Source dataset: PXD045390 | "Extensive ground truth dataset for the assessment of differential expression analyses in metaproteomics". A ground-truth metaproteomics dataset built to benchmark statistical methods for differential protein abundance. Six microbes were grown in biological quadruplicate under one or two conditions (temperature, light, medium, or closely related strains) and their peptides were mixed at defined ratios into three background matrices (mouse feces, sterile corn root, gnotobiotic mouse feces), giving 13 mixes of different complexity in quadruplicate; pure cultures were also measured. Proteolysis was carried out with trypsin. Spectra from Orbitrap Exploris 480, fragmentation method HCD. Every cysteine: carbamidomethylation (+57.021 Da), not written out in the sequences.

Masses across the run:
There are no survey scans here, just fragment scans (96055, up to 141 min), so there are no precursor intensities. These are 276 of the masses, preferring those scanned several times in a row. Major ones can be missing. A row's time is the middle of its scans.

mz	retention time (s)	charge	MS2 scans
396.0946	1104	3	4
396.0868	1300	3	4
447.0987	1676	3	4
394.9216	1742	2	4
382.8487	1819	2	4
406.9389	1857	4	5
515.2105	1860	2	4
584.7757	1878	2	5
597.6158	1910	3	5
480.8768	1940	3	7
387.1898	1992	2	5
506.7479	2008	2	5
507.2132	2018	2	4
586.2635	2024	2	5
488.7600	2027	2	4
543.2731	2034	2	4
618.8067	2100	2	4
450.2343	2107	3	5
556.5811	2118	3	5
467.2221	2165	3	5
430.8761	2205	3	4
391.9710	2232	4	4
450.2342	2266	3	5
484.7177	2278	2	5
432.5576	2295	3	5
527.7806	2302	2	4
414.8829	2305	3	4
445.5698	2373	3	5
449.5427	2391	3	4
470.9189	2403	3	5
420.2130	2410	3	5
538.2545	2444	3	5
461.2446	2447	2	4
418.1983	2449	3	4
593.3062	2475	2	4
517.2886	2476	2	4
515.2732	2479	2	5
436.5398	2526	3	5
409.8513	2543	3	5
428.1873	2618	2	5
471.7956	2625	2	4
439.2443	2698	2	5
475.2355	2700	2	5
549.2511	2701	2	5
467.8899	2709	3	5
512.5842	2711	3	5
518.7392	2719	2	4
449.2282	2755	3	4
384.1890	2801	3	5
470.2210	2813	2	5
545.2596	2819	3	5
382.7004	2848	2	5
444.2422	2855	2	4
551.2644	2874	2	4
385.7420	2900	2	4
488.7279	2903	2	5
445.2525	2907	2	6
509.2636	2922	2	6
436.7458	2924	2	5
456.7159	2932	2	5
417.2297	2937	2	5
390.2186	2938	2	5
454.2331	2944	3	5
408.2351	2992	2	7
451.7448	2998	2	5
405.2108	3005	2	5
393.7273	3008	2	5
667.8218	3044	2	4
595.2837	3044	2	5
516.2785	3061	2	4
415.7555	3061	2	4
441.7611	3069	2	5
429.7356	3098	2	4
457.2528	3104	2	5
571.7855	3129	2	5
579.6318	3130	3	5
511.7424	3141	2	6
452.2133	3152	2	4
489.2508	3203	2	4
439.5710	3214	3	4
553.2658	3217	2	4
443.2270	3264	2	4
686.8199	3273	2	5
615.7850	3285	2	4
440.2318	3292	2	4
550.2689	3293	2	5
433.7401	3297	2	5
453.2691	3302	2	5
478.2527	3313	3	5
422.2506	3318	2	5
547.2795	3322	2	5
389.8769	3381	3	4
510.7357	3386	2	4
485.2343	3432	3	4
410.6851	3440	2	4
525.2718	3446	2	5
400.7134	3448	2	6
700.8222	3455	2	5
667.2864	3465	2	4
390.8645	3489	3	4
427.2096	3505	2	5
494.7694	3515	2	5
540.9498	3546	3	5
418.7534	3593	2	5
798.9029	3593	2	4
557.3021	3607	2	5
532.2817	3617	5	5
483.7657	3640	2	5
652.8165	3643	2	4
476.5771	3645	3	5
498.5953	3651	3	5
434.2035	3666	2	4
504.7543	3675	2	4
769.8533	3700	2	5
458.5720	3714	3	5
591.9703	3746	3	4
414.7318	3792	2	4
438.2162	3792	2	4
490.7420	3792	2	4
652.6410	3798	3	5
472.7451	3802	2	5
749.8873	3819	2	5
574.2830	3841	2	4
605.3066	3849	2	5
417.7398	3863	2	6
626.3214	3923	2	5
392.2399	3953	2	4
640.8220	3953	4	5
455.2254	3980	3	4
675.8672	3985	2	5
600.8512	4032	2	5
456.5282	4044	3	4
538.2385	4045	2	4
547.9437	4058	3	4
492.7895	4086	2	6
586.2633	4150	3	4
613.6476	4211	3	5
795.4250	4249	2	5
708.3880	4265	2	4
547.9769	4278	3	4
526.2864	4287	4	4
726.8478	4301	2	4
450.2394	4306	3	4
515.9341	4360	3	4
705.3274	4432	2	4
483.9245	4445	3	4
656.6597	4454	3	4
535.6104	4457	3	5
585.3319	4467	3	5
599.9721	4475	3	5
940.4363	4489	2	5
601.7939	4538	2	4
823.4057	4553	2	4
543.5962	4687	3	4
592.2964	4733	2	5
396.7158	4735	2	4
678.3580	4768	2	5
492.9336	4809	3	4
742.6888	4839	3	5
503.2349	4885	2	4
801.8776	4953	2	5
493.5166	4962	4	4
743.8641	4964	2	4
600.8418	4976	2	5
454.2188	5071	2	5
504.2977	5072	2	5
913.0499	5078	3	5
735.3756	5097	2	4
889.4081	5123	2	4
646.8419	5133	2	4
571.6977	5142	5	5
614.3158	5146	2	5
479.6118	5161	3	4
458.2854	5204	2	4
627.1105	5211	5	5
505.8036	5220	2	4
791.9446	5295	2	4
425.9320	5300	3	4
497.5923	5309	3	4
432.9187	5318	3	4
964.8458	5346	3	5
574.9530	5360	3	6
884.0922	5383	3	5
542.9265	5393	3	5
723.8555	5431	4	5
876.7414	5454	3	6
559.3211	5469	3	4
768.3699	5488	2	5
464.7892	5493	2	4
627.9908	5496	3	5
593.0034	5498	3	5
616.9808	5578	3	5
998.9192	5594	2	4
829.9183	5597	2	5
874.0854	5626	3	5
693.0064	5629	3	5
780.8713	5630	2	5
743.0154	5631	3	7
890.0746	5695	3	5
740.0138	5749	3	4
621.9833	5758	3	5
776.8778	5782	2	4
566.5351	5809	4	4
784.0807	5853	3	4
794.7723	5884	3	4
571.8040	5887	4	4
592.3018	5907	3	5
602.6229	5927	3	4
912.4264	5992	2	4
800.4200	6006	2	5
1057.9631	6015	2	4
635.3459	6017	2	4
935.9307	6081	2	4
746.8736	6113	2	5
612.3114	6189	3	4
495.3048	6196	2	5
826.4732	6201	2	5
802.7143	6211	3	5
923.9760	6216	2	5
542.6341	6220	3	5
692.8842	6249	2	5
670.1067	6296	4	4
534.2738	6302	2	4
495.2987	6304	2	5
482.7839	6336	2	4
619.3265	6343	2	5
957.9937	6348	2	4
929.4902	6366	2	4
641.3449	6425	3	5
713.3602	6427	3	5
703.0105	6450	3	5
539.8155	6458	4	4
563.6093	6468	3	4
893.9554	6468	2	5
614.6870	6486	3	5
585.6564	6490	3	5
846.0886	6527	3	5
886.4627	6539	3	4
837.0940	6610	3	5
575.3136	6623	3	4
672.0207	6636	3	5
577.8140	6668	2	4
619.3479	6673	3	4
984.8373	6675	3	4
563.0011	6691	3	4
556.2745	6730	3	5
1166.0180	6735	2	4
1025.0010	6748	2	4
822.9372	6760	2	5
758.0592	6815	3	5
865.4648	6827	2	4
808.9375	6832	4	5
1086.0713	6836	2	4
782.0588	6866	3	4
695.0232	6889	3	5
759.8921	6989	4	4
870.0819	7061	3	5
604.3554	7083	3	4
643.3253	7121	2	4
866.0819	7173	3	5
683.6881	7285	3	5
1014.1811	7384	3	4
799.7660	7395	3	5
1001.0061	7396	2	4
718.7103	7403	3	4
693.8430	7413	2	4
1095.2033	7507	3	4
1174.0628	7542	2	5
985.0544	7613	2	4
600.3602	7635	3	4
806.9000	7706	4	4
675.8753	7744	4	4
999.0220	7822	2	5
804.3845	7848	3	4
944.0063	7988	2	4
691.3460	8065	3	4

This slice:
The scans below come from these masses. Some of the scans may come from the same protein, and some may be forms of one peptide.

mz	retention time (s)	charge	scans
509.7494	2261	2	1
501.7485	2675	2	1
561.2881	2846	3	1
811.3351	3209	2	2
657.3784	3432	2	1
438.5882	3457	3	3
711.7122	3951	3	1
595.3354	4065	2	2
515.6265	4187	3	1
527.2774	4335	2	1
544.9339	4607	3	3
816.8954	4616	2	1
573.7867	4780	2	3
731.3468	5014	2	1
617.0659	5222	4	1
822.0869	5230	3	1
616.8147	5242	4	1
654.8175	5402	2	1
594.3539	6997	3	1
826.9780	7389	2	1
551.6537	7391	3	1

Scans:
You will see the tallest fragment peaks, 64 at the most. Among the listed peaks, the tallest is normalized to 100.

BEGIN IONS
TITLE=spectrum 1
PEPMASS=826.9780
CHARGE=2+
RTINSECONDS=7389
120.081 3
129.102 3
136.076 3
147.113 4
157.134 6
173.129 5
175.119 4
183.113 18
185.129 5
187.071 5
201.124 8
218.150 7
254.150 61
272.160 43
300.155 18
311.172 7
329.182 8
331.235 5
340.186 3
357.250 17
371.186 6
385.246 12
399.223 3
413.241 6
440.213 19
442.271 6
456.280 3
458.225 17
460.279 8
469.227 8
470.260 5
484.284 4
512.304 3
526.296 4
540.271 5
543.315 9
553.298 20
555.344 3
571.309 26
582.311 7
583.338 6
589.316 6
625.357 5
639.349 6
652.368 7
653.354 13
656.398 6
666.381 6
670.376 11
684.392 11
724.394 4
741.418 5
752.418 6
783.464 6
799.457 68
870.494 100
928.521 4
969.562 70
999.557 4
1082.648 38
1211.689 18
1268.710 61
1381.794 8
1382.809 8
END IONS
Ranked matches:
#1 ISALGELVAPLEEIAK: almost certain
From: Chaperonin GroEL (groL, Q1M8J9, Rhizobium johnstonii)
Ions assigned:
129.102  y(1)-H2O
147.113  y(1)
157.134  int. AL-CO
173.129  a(2)
183.113  b(2)-H2O
185.129  int. AL
187.071  int. GE
201.124  b(2)
218.150  y(2)
254.150  b(3)-H2O
272.160  b(3)
300.155  int. LGE
329.182  int. SALG
331.235  y(3)
340.186  int. PLE
357.250  a(4)
385.246  b(4)
399.223  int. GELV
413.241  int. LGEL
442.271  b(5)
460.279  y(4)
469.227  int. PLEE
543.315  a(6)
553.298  b(6)-H2O
571.309  b(6)
582.311  int. PLEEI
589.316  y(5)
653.354  int. PLEEIA
656.398  a(7)
666.381  b(7)-H2O
684.392  b(7)
783.464  b(8)
799.457  y(7)
870.494  y(8)
969.562  y(9)
1082.648  y(10)
1211.689  y(11)
1268.710  y(12)
1381.794  y(13)
1382.809  y(13) isotope

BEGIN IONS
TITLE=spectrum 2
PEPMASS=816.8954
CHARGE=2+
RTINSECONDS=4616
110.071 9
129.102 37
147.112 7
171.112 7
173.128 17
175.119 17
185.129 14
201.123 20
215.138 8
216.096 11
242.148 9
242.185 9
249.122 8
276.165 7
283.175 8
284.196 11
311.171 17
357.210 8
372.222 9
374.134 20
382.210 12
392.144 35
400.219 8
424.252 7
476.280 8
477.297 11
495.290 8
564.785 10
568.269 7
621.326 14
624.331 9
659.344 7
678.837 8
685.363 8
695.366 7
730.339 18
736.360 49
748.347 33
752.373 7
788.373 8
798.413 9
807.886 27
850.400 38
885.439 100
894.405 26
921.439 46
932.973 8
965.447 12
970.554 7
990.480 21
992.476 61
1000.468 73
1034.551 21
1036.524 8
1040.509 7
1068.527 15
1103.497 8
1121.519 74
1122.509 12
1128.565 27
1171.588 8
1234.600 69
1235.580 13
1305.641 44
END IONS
Ranked matches:
#1 EFDLKDPEENLGAR: almost certain
From: Chaperonin GroEL (groL, Q1M8J9, Rhizobium johnstonii)
Ions assigned:
175.119  y(1)
242.148  int. LGA
249.122  a(2)
357.210  int. DLK
374.134  b(3)-H2O
392.144  b(3)
564.785  y(10)(2+)
621.326  y(11)(2+)
659.344  y(6)
678.837  y(12)(2+)
730.339  b(6)-H2O
748.347  b(6)
752.373  y(13)(2+)
807.886  precursor-H2O(2+)
885.439  y(8)
1000.468  y(9)
1103.497  b(9)
1128.565  y(10)
Likely co-fragmented peptide: GASIALEAANPAYETR, charge 2, m/z 817.41; its peaks: b(3) 216.096, y(2) 276.165, b(5) 400.219, y(4) 568.269, y(6) 736.360, y(7) 850.400, y(8) 921.439, y(9) 992.476, y(10) 1121.519, y(11) 1234.600, y(12) 1305.641

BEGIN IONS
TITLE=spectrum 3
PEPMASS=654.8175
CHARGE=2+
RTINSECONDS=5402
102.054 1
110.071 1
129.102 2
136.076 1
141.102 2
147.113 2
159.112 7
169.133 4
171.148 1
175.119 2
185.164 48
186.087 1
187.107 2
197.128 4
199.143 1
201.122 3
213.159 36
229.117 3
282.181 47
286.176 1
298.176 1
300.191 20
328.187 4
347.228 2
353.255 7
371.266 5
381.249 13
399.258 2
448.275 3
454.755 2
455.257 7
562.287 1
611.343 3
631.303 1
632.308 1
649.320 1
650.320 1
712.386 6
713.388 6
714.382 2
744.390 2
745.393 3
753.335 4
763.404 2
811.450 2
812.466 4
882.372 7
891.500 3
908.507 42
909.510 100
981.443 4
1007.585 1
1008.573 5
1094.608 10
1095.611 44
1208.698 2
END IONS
Ranked matches:
#1 LDVVEGMQFDR: about even
From: Chaperonin GroEL (groL, Q1M8J9, Rhizobium johnstonii) (or a close relative), if the peptide is right
Ions assigned:
102.054  immonium E
175.119  y(1)
201.122  a(2)
229.117  b(2)
300.191  a(3)
328.187  b(3)
753.335  y(6)
882.372  y(7)
981.443  y(8)
Likely co-fragmented peptide: VLSVPVTYTSLK, charge 2, m/z 653.88; its peaks: y(1) 147.113, b(2) 213.159, y(3) 347.228, b(4) 399.258, y(4) 448.275, y(5) 611.343, y(6) 712.386, y(7) 811.450, y(8) 908.507, y(10) 1094.608

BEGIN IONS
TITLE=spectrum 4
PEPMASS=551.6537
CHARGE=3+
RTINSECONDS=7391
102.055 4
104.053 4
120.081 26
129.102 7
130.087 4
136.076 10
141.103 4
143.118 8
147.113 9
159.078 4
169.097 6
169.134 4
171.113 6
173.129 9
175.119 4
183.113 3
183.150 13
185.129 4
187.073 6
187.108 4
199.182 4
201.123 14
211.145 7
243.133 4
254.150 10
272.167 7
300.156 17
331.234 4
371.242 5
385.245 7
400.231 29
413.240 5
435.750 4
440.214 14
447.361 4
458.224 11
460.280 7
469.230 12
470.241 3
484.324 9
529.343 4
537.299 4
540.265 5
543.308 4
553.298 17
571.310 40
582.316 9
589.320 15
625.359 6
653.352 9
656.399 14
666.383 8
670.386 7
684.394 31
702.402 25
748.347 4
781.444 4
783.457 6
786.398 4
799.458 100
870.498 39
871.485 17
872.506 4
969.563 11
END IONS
The same neutral mass as scan 1, at another charge and at about the same time. Recurring here: that scan's b(8), y(1), y(3), y(4), y(5), y(7), y(8) and y(9).
Ranked matches:
#1 ISALGELVAPLEEIAK: almost certain
From: Chaperonin GroEL (groL, Q1M8J9, Rhizobium johnstonii)
Ions assigned:
102.055  immonium E
129.102  y(1)-H2O
130.087  y(1)-NH3
141.103  int. AP-CO
143.118  int. LG-CO
147.113  y(1)
159.078  int. SA
169.097  int. AP
171.113  int. LG
173.129  a(2)
183.113  b(2)-H2O
183.150  int. PL-CO
185.129  int. AL
187.073  int. GE
201.123  b(2)
211.145  int. PL
243.133  int. EL
254.150  b(3)-H2O
300.156  int. LGE
331.234  y(3)
385.245  b(4)
400.231  y(7)(2+)
413.240  int. LGEL
435.750  y(8)(2+)
460.280  y(4)
469.230  int. PLEE
553.298  b(6)-H2O
571.310  b(6)
582.316  int. PLEEI
589.320  y(5)
653.352  int. PLEEIA
656.399  a(7)
666.383  b(7)-H2O
684.394  b(7)
702.402  y(6)
781.444  y(7)-H2O
783.457  b(8)
799.458  y(7)
870.498  y(8)
969.563  y(9)

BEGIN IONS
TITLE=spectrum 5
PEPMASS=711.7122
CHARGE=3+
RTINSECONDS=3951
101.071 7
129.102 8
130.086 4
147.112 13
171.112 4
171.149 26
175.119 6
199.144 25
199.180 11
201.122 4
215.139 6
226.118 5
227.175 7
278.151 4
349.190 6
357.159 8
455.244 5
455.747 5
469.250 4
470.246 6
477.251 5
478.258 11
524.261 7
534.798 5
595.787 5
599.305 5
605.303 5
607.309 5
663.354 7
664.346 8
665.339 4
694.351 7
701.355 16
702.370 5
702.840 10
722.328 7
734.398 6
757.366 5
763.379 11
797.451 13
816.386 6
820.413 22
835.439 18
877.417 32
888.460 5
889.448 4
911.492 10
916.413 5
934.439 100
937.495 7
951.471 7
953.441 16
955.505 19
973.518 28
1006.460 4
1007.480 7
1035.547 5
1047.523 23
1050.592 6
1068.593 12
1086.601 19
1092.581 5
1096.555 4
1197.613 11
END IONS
Ranked matches:
#1 VVVDKETTTIIGGGGTQQAMK: almost certain
From: Chaperonin GroEL (groL, Q1M8J9, Rhizobium johnstonii)
Ions assigned:
101.071  immonium Q
129.102  y(1)-H2O
130.086  y(1)-NH3
147.112  y(1)
171.112  int. IG
171.149  a(2)
199.144  b(2)
199.180  int. II-CO
215.139  int. TI
227.175  int. II
278.151  y(2)
349.190  y(3)
477.251  y(4)
478.258  b(9)-H2O(2+)
524.261  y(11)(2+)
534.798  b(10)-H2O(2+)
605.303  y(5)
763.379  y(7)
877.417  y(9)
934.439  y(10)
955.505  b(9)-H2O
973.518  b(9)
1047.523  y(11)
1068.593  b(10)-H2O
1086.601  b(10)

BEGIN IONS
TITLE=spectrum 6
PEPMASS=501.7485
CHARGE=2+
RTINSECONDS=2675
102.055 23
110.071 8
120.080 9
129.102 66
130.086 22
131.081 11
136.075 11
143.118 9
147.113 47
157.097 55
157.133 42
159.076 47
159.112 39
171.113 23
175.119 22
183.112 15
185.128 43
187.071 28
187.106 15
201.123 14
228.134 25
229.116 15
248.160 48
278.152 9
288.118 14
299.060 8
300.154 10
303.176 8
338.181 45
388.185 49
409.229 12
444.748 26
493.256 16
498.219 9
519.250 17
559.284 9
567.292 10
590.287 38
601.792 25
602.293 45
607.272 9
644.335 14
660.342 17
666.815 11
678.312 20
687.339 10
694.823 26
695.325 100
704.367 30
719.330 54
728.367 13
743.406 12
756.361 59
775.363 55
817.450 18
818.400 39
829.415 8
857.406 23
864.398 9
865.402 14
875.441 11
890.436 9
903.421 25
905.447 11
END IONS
Ranked matches:
#1 VGAPAEAEMK: almost certain
From: Chaperonin GroEL (groL, Q1M8J9, Rhizobium johnstonii)
Ions assigned:
102.055  immonium E
129.102  a(2)
130.086  y(1)-NH3
147.113  y(1)
157.097  b(2)
228.134  b(3)
278.152  y(2)
388.185  y(7)(2+)
498.219  int. PAEAE
607.272  y(5)
678.312  y(6)
775.363  y(7)
903.421  y(9)
Likely co-fragmented peptide: ALVEASEAGR, charge 2, m/z 501.77; its peaks: y(1) 175.119, b(2) 185.128, y(3) 303.176, y(5) 519.250, y(6) 590.287, y(7) 719.330, y(8) 818.400

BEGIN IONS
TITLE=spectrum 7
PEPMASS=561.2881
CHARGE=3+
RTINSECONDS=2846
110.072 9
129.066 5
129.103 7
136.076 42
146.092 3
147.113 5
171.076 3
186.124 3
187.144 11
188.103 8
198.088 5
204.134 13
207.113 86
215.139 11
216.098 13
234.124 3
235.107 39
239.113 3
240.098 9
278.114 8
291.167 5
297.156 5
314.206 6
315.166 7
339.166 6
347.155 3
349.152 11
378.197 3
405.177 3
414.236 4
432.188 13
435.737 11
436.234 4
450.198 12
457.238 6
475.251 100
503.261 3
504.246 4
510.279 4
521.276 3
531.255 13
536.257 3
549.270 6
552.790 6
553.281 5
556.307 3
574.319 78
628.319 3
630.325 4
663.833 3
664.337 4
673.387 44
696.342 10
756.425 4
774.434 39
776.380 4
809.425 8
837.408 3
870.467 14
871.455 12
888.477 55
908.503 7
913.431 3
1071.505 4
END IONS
Ranked matches:
#1 QQVAAISAHNDETIGK: highly likely
From: Chaperonin GroEL (groL, Q1M8J9, Rhizobium johnstonii)
Ions assigned:
110.072  immonium H
129.103  y(1)-H2O
147.113  y(1)
186.124  y(2)-H2O
204.134  y(2)
239.113  b(2)-H2O
240.098  b(2)-NH3
339.166  b(3)-NH3
536.257  y(10)(2+)
628.319  y(12)(2+)
663.833  y(13)(2+)
664.337  y(13)(2+) isotope
776.380  y(7)
888.477  b(9)-H2O
913.431  y(8)
1071.505  y(10)
Likely co-fragmented peptide: AYNTVVPSSGK, charge 2, m/z 561.79; its peaks: b(2) 235.107, y(3) 291.167, b(3) 349.152, y(4) 378.197, b(4) 450.198, y(5) 475.251, b(5) 549.270, y(6) 574.319, y(7) 673.387, y(8) 774.434

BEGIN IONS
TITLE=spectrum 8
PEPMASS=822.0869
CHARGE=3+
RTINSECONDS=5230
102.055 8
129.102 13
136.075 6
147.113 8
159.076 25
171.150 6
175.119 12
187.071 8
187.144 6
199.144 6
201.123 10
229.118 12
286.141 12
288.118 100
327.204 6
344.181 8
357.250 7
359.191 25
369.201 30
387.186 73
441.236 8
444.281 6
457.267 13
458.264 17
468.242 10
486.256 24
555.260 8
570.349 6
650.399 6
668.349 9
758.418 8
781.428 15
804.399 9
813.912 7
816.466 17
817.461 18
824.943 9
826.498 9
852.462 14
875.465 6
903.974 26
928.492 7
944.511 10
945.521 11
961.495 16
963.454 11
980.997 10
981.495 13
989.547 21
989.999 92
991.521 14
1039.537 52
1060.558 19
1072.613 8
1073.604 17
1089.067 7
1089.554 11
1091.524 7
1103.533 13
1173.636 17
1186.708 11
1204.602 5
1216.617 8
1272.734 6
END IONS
Ranked matches:
#1 TGEVVGDGTSTSTVLAHAILADGHR: almost certain
From: Chaperonin GroEL (groL, Q1M8J9, Rhizobium johnstonii)
Ions assigned:
102.055  immonium E
159.076  b(2)
171.150  int. VV-CO
175.119  y(1)
187.071  int. GE
199.144  int. VV
201.123  int. TV
229.118  int. EV
286.141  int. GEV
288.118  b(3)
359.191  a(4)
369.201  y(3)
387.186  b(4)
468.242  b(5)-H2O
486.256  b(5)
555.260  y(5)
668.349  y(6)
781.428  y(7)
824.943  y(16)(2+)
852.462  y(8)
875.465  y(17)(2+)
903.974  y(18)(2+)
961.495  y(19)(2+)
980.997  y(20)-H2O(2+)
981.495  y(20)-NH3(2+)
989.999  y(20)(2+)
1039.537  y(21)(2+)
1060.558  y(10)
1089.067  y(22)(2+)
1173.636  y(11)
1272.734  y(12)

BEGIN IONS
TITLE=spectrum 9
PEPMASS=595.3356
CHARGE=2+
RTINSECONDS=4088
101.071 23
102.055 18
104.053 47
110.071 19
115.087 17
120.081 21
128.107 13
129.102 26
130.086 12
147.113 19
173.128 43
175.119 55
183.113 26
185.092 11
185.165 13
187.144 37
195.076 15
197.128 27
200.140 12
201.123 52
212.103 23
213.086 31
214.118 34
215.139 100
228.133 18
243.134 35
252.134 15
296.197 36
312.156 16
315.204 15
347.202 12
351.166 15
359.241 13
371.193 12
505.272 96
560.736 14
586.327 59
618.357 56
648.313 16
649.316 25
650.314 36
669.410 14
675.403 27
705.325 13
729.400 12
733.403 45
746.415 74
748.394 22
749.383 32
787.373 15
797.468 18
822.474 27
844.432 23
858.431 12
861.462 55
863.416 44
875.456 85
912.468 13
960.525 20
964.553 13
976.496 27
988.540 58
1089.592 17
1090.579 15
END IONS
Ranked matches:
#1 VTLEQLGTATR via the M+1 peak: almost certain
From: Chaperonin GroEL (groL, Q1M8J9, Rhizobium johnstonii)
Ions assigned:
101.071  immonium Q
102.055  immonium E
173.128  a(2)
175.119  y(1)
183.113  b(2)-H2O
201.123  b(2)
296.197  b(3)-H2O
347.202  y(3)
371.193  int. LEQ
505.272  y(5)
618.357  y(6)
746.415  y(7)
858.431  y(8)-NH3
875.456  y(8)
988.540  y(9)
1089.592  y(10)

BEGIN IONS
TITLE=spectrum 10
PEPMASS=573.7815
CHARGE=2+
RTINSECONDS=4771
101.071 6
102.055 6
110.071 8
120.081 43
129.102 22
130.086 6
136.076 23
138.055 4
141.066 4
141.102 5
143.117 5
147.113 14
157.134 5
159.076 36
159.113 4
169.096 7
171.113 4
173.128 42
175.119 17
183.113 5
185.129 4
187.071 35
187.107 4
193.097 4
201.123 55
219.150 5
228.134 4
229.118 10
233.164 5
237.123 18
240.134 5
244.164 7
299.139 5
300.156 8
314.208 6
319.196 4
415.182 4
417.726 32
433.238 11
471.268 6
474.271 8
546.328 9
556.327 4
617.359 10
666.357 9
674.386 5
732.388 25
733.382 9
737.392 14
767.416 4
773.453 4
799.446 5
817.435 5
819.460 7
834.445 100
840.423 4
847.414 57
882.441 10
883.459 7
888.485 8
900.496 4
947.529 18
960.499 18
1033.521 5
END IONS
Ranked matches:
#1 DALDDAINATK: highly likely
From: Chaperonin GroEL (groL, Q1M8J9, Rhizobium johnstonii)
Ions assigned:
129.102  y(1)-H2O
130.086  y(1)-NH3
147.113  y(1)
159.076  a(2)
187.071  b(2)
300.156  b(3)
319.196  y(3)
415.182  b(4)
433.238  y(4)
546.328  y(5)
617.359  y(6)
732.388  y(7)
847.414  y(8)
960.499  y(9)

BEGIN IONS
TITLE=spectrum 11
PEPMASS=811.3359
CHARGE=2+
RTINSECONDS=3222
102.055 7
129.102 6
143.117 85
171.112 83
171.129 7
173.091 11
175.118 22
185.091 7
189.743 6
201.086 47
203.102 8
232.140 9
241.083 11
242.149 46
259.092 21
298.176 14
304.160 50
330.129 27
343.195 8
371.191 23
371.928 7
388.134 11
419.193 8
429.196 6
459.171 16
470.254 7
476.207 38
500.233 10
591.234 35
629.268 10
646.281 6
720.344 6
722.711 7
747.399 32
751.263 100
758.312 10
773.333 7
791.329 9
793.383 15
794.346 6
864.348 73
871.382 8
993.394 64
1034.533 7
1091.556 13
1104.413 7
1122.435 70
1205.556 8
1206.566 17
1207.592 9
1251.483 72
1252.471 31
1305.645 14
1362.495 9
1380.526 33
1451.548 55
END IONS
Ranked matches:
#1 AVAEEEELCDGDER: almost certain
From: Chaperonin GroEL (groL, Q1M8J9, Rhizobium johnstonii)
Ions assigned:
102.055  immonium E
143.117  a(2)
171.112  b(2)
173.091  int. AE-CO
175.118  y(1)
201.086  int. AE
241.083  int. EE-H2O
242.149  b(3)
259.092  int. EE
304.160  y(2)
330.129  int. AEE
343.195  a(4)
371.191  b(4)
388.134  int. EEE
419.193  y(3)
429.196  int. VAEE
459.171  int. AEEE
476.207  y(4)
500.233  b(5)
591.234  y(5)
629.268  b(6)
751.263  y(6)
758.312  b(7)
864.348  y(7)
993.394  y(8)
1104.413  y(9)-H2O
1122.435  y(9)
1251.483  y(10)
1362.495  y(11)-H2O
1380.526  y(11)
1451.548  y(12)

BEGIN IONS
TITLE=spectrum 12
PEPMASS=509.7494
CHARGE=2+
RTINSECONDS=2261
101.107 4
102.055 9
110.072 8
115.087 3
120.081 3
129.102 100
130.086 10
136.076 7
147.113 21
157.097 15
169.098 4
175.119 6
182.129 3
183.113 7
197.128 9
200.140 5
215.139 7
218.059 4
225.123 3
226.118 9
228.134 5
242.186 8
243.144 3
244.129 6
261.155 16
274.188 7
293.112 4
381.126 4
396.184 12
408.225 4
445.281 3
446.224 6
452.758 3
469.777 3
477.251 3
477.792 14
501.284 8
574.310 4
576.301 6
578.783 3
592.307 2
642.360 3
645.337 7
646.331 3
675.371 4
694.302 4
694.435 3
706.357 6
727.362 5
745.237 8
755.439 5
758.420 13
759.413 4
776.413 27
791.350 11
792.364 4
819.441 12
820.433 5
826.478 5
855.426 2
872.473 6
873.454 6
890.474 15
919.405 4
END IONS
Relative to scan 6, this peptide measures about 16.00 Da heavier. Recurring here: that scan's b(2), b(3) and y(1). Moved by the same mass, divided by the ion's charge: scan 6's y(6) to 694.302, y(7) to 791.350, y(7)(2+) to 396.184, y(9) to 919.405.
Ranked matches:
#1 VGAPAEAEM(+15.99)K: almost certain
From: Chaperonin GroEL (groL, Q1M8J9, Rhizobium johnstonii)
Ions assigned:
101.107  immonium K
102.055  immonium E
129.102  a(2)
130.086  y(1)-NH3
147.113  y(1)
157.097  b(2)
200.140  a(3)
226.118  int. GAP
228.134  b(3)
396.184  y(7)(2+)
694.302  y(6)
727.362  y(7)-CH4SO
791.350  y(7)
919.405  y(9)
Likely co-fragmented peptide: KALNM(+15.99)AINK, charge 2, m/z 509.79; its peaks: y(2) 261.155, y(5) 592.307, b(6) 645.337, y(6) 706.357, b(7) 758.420, y(7) 819.441, y(8) 890.474

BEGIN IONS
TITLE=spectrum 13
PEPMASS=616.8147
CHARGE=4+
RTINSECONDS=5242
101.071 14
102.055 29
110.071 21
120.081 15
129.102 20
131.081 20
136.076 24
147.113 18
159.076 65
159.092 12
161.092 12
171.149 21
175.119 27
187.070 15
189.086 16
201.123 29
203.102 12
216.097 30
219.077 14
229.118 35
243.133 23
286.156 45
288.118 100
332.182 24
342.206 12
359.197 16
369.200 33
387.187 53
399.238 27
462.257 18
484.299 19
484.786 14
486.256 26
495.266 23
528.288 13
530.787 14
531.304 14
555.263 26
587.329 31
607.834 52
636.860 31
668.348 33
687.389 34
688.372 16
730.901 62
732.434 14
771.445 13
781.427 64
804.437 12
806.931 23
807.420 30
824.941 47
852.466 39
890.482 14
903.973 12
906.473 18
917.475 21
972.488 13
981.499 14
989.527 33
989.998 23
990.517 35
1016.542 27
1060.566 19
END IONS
Same neutral mass as scan 8, at another charge and at about the same time. Recurring here: scan 8's y(5), y(6), y(7), y(8), y(10), y(16)(2+), y(18)(2+) and y(20)(2+).
Ranked matches:
#1 TGEVVGDGTSTSTVLAHAILADGHR: almost certain
From: Chaperonin GroEL (groL, Q1M8J9, Rhizobium johnstonii)
Ions assigned:
102.055  immonium E
110.071  immonium H
131.081  a(2)
159.076  b(2)
161.092  int. TS-CO
175.119  y(1)
187.070  int. GE
189.086  int. TS
201.123  int. TV
229.118  int. EV
288.118  b(3)
369.200  y(3)
387.187  b(4)
486.256  b(5)
495.266  y(9)(2+)
530.787  y(10)(2+)
555.263  y(5)
587.329  y(11)(2+)
636.860  y(12)(2+)
668.348  y(6)
687.389  y(13)(2+)
730.901  y(14)(2+)
781.427  y(7)
824.941  y(16)(2+)
852.466  y(8)
903.973  y(18)(2+)
989.527  y(9)
989.998  y(20)(2+)
1060.566  y(10)

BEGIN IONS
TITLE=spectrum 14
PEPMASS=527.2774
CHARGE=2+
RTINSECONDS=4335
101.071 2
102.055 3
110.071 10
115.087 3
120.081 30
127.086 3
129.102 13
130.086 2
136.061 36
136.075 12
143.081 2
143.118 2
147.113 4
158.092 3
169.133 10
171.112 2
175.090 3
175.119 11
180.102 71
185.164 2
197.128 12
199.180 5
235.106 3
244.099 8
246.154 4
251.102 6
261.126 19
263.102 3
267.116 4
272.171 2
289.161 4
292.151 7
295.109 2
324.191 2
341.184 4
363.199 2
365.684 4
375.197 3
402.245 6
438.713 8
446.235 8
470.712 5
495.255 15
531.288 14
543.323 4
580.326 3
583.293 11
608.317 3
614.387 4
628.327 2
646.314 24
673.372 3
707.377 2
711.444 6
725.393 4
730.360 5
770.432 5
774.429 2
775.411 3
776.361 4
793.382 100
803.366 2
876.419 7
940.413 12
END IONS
Ranked matches:
#1 (-17.03)-QVLFHAEAR: almost certain
From: Chaperonin GroEL (groL, Q1M8J9, Rhizobium johnstonii)
Ions assigned:
101.071  immonium Q
102.055  immonium E
110.071  immonium H
120.081  immonium F
158.092  y(1)-NH3
175.119  y(1)
246.154  y(2)
292.151  y(5)(2+)
324.191  b(3)
365.684  y(6)(2+)
375.197  y(3)
446.235  y(4)
580.326  a(5)
583.293  y(5)
608.317  b(5)
730.360  y(6)
Likely co-fragmented peptide: LM(+15.99)FDELNR, charge 2, m/z 527.25; its peaks: b(2) 261.126, y(2) 289.161, y(3) 402.245, y(4) 531.288, y(5) 646.314, y(6) 793.382, y(7) 940.413

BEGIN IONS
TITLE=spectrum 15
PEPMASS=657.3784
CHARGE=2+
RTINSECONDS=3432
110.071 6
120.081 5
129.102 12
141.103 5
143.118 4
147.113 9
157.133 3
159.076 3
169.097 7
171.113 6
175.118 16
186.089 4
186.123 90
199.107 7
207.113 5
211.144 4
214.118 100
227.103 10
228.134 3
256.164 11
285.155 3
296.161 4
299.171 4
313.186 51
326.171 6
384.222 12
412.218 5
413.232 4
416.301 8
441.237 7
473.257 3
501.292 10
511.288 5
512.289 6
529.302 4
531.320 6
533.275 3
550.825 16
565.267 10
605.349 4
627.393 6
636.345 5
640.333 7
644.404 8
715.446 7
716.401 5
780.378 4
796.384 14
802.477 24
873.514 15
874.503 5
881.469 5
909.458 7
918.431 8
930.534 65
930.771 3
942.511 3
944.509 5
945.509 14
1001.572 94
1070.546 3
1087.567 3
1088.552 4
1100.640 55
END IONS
Ranked matches:
#1 NVVAGASAIDLKR: almost certain
From: Chaperonin GroEL (groL, Q1M8J9, Rhizobium johnstonii)
Ions assigned:
143.118  int. VA-CO
159.076  int. AS
171.113  int. VA
175.118  y(1)
186.123  a(2)
214.118  b(2)
228.134  int. VAG
296.161  b(3)-NH3
299.171  int. VAGA
313.186  b(3)
384.222  b(4)
416.301  y(3)
501.292  y(10)(2+)
512.289  b(6)
531.320  y(4)
550.825  y(11)(2+)
644.404  y(5)
715.446  y(6)
802.477  y(7)
873.514  y(8)
930.534  y(9)
1001.572  y(10)
1100.640  y(11)

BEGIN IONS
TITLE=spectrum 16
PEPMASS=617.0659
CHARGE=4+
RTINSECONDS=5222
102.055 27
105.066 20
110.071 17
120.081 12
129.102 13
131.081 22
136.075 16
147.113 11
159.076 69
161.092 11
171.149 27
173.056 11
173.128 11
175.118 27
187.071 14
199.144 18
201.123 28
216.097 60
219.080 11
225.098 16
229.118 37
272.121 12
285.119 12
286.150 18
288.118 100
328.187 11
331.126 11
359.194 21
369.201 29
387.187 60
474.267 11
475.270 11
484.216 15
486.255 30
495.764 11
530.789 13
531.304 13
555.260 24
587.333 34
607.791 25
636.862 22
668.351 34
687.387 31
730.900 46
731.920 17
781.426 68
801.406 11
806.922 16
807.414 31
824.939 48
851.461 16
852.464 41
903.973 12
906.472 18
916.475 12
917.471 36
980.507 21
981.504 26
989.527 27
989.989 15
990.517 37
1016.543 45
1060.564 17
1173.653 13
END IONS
Ranked matches:
#1 TGEVVGDGTSTSTVLAHAILADGHR via the M+1 peak: almost certain
From: Chaperonin GroEL (groL, Q1M8J9, Rhizobium johnstonii)
Ions assigned:
102.055  immonium E
110.071  immonium H
131.081  a(2)
159.076  b(2)
171.149  int. VV-CO
173.056  int. GD
173.128  int. TV-CO
175.118  y(1)
187.071  int. GE
199.144  int. VV
201.123  int. TV
229.118  int. EV
272.121  int. VGD
288.118  b(3)
328.187  int. EVV
331.126  int. GDGT
359.194  a(4)
369.201  y(3)
387.187  b(4)
486.255  b(5)
530.789  y(10)(2+)
555.260  y(5)
587.333  y(11)(2+)
636.862  y(12)(2+)
668.351  y(6)
687.387  y(13)(2+)
730.900  y(14)(2+)
781.426  y(7)
824.939  y(16)(2+)
852.464  y(8)
903.973  y(18)(2+)
981.504  y(20)-NH3(2+)
989.527  y(9)
989.989  y(20)(2+)
1060.564  y(10)
1173.653  y(11)

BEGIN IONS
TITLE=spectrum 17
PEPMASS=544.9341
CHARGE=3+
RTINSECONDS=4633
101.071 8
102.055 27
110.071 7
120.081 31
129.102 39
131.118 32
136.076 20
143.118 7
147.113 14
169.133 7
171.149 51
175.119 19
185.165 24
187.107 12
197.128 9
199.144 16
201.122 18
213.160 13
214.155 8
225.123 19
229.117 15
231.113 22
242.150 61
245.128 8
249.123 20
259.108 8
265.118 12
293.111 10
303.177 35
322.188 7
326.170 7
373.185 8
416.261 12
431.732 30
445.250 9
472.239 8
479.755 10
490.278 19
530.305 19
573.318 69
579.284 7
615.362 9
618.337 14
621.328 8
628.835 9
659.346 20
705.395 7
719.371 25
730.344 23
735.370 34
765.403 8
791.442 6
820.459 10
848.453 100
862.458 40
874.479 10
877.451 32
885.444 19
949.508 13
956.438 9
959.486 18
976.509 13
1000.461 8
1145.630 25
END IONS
The same neutral mass as scan 2, at another charge and at about the same time. Shared peaks include that scan's y(1), y(6), y(8), y(9) and y(11)(2+).
Ranked matches:
#1 EFDLKDPEENLGAR: almost certain
From: Chaperonin GroEL (groL, Q1M8J9, Rhizobium johnstonii)
Ions assigned:
102.055  a(1)
120.081  immonium F
175.119  y(1)
242.150  int. LGA
249.123  a(2)
259.108  b(2)-H2O
303.177  y(3)
416.261  y(4)
472.239  int. DLKD
530.305  y(5)
621.328  y(11)(2+)
659.346  y(6)
730.344  b(6)-H2O
885.444  y(8)
956.438  b(8)-H2O
1000.461  y(9)

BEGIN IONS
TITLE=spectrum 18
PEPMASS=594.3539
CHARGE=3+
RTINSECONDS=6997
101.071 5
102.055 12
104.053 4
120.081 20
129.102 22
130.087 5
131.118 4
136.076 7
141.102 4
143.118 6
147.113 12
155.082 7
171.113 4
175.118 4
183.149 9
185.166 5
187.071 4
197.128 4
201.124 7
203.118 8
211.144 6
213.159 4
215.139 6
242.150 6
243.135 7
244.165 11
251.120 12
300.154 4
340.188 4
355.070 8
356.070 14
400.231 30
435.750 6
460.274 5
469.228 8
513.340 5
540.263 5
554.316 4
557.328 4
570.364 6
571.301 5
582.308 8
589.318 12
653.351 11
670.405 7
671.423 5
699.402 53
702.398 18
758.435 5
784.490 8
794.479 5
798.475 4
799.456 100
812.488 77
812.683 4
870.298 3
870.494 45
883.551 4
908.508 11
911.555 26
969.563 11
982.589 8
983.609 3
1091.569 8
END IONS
Against scan 1, this peptide measures about 128.10 Da heavier. Recurring here: scan 1's y(1), y(4), y(5), y(7), y(8) and y(9). Moved by the same mass: that scan's b(4) to 513.340 (b(5) here), b(5) to 570.364 (b(6) here), b(6) to 699.402 (b(7) here), b(7) to 812.488 (b(8) here), b(8) to 911.555 (b(9) here).
Ranked matches:
#1 KISALGELVAPLEEIAK: almost certain
From: Chaperonin GroEL (groL, Q1M8J9, Rhizobium johnstonii)
Ions assigned:
102.055  immonium E
129.102  y(1)-H2O
130.087  y(1)-NH3
143.118  int. LG-CO
147.113  y(1)
171.113  int. LG
183.149  int. PL-CO
185.166  int. LV-CO
187.071  int. GE
201.124  y(2)-NH3
211.144  int. PL
213.159  int. LV
215.139  int. EL-CO
242.150  int. ALG
243.135  int. EL
300.154  int. LGE
340.188  int. PLE
400.231  y(7)(2+)
435.750  y(8)(2+)
460.274  y(4)
469.228  int. PLEE
513.340  b(5)
570.364  b(6)
589.318  y(5)
653.351  int. PLEEIA
699.402  b(7)
702.398  y(6)
784.490  a(8)
794.479  b(8)-H2O
799.456  y(7)
812.488  b(8)
870.494  y(8)
911.555  b(9)
969.563  y(9)
982.589  b(10)

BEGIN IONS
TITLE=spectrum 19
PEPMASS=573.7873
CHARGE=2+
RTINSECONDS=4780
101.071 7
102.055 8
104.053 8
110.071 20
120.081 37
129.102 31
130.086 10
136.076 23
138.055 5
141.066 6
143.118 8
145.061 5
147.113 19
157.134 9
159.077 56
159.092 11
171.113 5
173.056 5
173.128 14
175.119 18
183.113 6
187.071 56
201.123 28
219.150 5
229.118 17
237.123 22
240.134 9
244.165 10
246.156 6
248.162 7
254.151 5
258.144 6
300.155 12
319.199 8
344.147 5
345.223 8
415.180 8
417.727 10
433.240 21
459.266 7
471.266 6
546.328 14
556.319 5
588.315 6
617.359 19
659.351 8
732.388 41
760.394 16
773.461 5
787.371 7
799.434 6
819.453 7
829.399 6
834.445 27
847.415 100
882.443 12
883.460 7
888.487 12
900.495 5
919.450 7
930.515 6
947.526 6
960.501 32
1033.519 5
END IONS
The same precursor as scan 10 and at about the same time. Recurring here: that scan's y(1), y(3), y(4), y(5), y(6), y(7), y(8) and y(9).
Ranked matches:
#1 DALDDAINATK: almost certain
From: Chaperonin GroEL (groL, Q1M8J9, Rhizobium johnstonii)
Ions assigned:
129.102  y(1)-H2O
130.086  y(1)-NH3
147.113  y(1)
159.077  a(2)
187.071  b(2)
201.123  int. LD-CO
229.118  int. LD
248.162  y(2)
300.155  b(3)
319.199  y(3)
344.147  int. LDD
415.180  b(4)
433.240  y(4)
546.328  y(5)
617.359  y(6)
732.388  y(7)
829.399  y(8)-H2O
847.415  y(8)
960.501  y(9)

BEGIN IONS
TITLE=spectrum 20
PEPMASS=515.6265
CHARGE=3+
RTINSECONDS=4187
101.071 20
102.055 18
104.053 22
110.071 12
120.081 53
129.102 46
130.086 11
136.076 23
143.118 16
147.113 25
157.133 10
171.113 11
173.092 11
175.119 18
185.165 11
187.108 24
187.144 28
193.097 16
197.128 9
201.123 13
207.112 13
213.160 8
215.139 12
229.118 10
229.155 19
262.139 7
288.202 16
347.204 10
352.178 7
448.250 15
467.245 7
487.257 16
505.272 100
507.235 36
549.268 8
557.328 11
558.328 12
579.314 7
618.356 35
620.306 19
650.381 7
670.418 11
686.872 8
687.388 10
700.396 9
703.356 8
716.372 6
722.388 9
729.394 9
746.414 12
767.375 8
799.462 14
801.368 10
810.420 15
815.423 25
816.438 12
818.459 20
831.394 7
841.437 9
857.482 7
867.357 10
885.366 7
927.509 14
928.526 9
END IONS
Ranked matches:
#1 LDKVTLEQLGTATR: almost certain
From: Chaperonin GroEL (groL, Q1M8J9, Rhizobium johnstonii)
Ions assigned:
101.071  immonium Q
102.055  immonium E
175.119  y(1)
201.123  a(2)
229.118  b(2)
347.204  y(3)
448.250  y(4)
487.257  y(5)-H2O
505.272  y(5)
557.328  b(5)
618.356  y(6)
670.418  b(6)
729.394  y(7)-NH3
746.414  y(7)
799.462  b(7)
927.509  b(8)

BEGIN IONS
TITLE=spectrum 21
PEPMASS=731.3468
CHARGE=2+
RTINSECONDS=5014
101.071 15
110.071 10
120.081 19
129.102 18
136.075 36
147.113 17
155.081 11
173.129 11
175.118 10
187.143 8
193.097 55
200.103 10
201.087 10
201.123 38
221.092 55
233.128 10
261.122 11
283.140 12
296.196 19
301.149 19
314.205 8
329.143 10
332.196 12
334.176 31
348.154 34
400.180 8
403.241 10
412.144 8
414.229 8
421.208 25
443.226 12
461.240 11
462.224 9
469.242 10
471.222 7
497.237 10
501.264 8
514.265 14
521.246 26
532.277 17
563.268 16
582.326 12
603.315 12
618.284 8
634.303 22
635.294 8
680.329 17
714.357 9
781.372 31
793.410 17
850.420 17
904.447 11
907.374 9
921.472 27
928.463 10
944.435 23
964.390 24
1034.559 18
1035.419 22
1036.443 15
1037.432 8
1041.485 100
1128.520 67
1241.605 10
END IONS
Ranked matches:
#1 GYISPYFATDAEK: almost certain
From: Chaperonin GroEL (groL, Q1M8J9, Rhizobium johnstonii)
Ions assigned:
120.081  immonium F
129.102  y(1)-H2O
136.075  immonium Y
147.113  y(1)
173.129  int. IS-CO
193.097  a(2)
201.087  int. AE
201.123  int. IS
221.092  b(2)
233.128  int. PY-CO
261.122  int. PY
334.176  b(3)
348.154  int. SPY
421.208  b(4)
461.240  int. YISP
462.224  y(4)
521.246  y(9)(2+)
563.268  y(5)
634.303  y(6)
781.372  y(7)
944.435  y(8)
1041.485  y(9)
1128.520  y(10)
1241.605  y(11)
Likely co-fragmented peptide: GAGNEIQLTDGM(+15.99)LK, charge 2, m/z 731.86; its peaks: y(6) 680.329, y(7) 793.410, y(8) 921.472, y(9) 1034.559

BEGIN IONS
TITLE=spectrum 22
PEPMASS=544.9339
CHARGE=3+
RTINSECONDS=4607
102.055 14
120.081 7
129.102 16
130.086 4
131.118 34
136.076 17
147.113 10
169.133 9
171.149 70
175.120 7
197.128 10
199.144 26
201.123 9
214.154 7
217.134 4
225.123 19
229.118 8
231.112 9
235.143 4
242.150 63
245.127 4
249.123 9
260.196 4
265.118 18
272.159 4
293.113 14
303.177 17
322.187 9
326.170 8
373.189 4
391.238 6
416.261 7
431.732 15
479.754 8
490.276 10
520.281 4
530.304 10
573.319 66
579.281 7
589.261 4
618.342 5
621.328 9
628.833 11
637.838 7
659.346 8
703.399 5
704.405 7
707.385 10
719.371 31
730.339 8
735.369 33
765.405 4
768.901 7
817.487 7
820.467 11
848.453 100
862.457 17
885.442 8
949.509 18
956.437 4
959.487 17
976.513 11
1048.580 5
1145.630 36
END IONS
The same precursor as scan 17 and at about the same time. Recurring here: that scan's y(1), y(3), y(4), y(5), y(6), y(8) and y(11)(2+).
Ranked matches:
#1 EFDLKDPEENLGAR: highly likely
From: Chaperonin GroEL (groL, Q1M8J9, Rhizobium johnstonii)
Ions assigned:
102.055  a(1)
120.081  immonium F
175.120  y(1)
249.123  a(2)
303.177  y(3)
416.261  y(4)
530.304  y(5)
621.328  y(11)(2+)
659.346  y(6)
730.339  b(6)-H2O
885.442  y(8)
956.437  b(8)-H2O
Likely co-fragmented peptide: LQINTEMLK, charge 2, m/z 545.30; its peaks: y(1) 147.113, b(2) 242.150, y(2) 260.196, y(3) 391.238, y(4) 520.281, y(6) 735.369, y(7) 848.453, y(8) 976.513

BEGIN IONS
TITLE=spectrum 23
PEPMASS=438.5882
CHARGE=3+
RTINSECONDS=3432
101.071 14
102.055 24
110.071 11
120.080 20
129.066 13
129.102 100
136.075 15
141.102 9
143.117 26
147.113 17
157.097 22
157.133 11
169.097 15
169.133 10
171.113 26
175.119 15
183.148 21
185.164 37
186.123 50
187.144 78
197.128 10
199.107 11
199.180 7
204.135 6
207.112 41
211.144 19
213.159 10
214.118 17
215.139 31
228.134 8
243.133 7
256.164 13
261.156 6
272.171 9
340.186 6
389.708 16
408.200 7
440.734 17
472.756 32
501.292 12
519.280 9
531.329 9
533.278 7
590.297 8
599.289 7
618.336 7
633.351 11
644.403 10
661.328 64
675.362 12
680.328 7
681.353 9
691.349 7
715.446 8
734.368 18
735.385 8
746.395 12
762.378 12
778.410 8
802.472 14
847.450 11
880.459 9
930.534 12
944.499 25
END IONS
Same neutral mass as scan 15, at another charge and at about the same time. Shared peaks include that scan's b(2), y(1), y(4), y(5), y(6), y(7), y(9) and y(10)(2+).
Ranked matches:
#1 NVVAGASAIDLKR: highly likely
From: Chaperonin GroEL (groL, Q1M8J9, Rhizobium johnstonii)
Ions assigned:
175.119  y(1)
186.123  a(2)
214.118  b(2)
501.292  y(10)(2+)
531.329  y(4)
644.403  y(5)
715.446  y(6)
802.472  y(7)
880.459  b(10)-H2O
930.534  y(9)

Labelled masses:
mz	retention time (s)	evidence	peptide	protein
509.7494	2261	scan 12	VGAPAEAEM(+15.99)K	groL
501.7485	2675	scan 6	VGAPAEAEMK	groL
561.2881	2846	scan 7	QQVAAISAHNDETIGK	groL
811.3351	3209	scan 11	AVAEEEELCDGDER	groL
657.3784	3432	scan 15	NVVAGASAIDLKR	groL
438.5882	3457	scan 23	NVVAGASAIDLKR	groL
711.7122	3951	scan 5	VVVDKETTTIIGGGGTQQAMK	groL
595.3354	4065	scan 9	VTLEQLGTATR via the M+1 peak	groL
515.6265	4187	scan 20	LDKVTLEQLGTATR	groL
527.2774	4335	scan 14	(-17.03)-QVLFHAEAR	groL
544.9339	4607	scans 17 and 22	EFDLKDPEENLGAR	groL
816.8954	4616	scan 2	EFDLKDPEENLGAR	groL
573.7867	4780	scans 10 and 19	DALDDAINATK	groL
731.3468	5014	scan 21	GYISPYFATDAEK	groL
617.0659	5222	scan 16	TGEVVGDGTSTSTVLAHAILADGHR via the M+1 peak	groL
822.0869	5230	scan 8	TGEVVGDGTSTSTVLAHAILADGHR	groL
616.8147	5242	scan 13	TGEVVGDGTSTSTVLAHAILADGHR	groL
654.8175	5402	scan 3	LDVVEGMQFDR (only a guess)	groL (or a close relative), if the peptide is right
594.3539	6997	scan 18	KISALGELVAPLEEIAK	groL
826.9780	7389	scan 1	ISALGELVAPLEEIAK	groL
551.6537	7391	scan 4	ISALGELVAPLEEIAK	groL

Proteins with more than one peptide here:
- Scans 1, 2, 4, 5, 6, 7, 8, 9, 10, 11, 12, 13, 14, 15, 16, 17, 18, 19, 20, 21, 22 and 23: 14 peptides of Chaperonin GroEL (groL, Q1M8J9, Rhizobium johnstonii). These scans cover residues 5-13, 59-72, 81-118, 145-160, 198-210, 226-242, 309-343, 381-390, 394-404 and 425-438 of its 539 residues. Scan 3 may belong here too.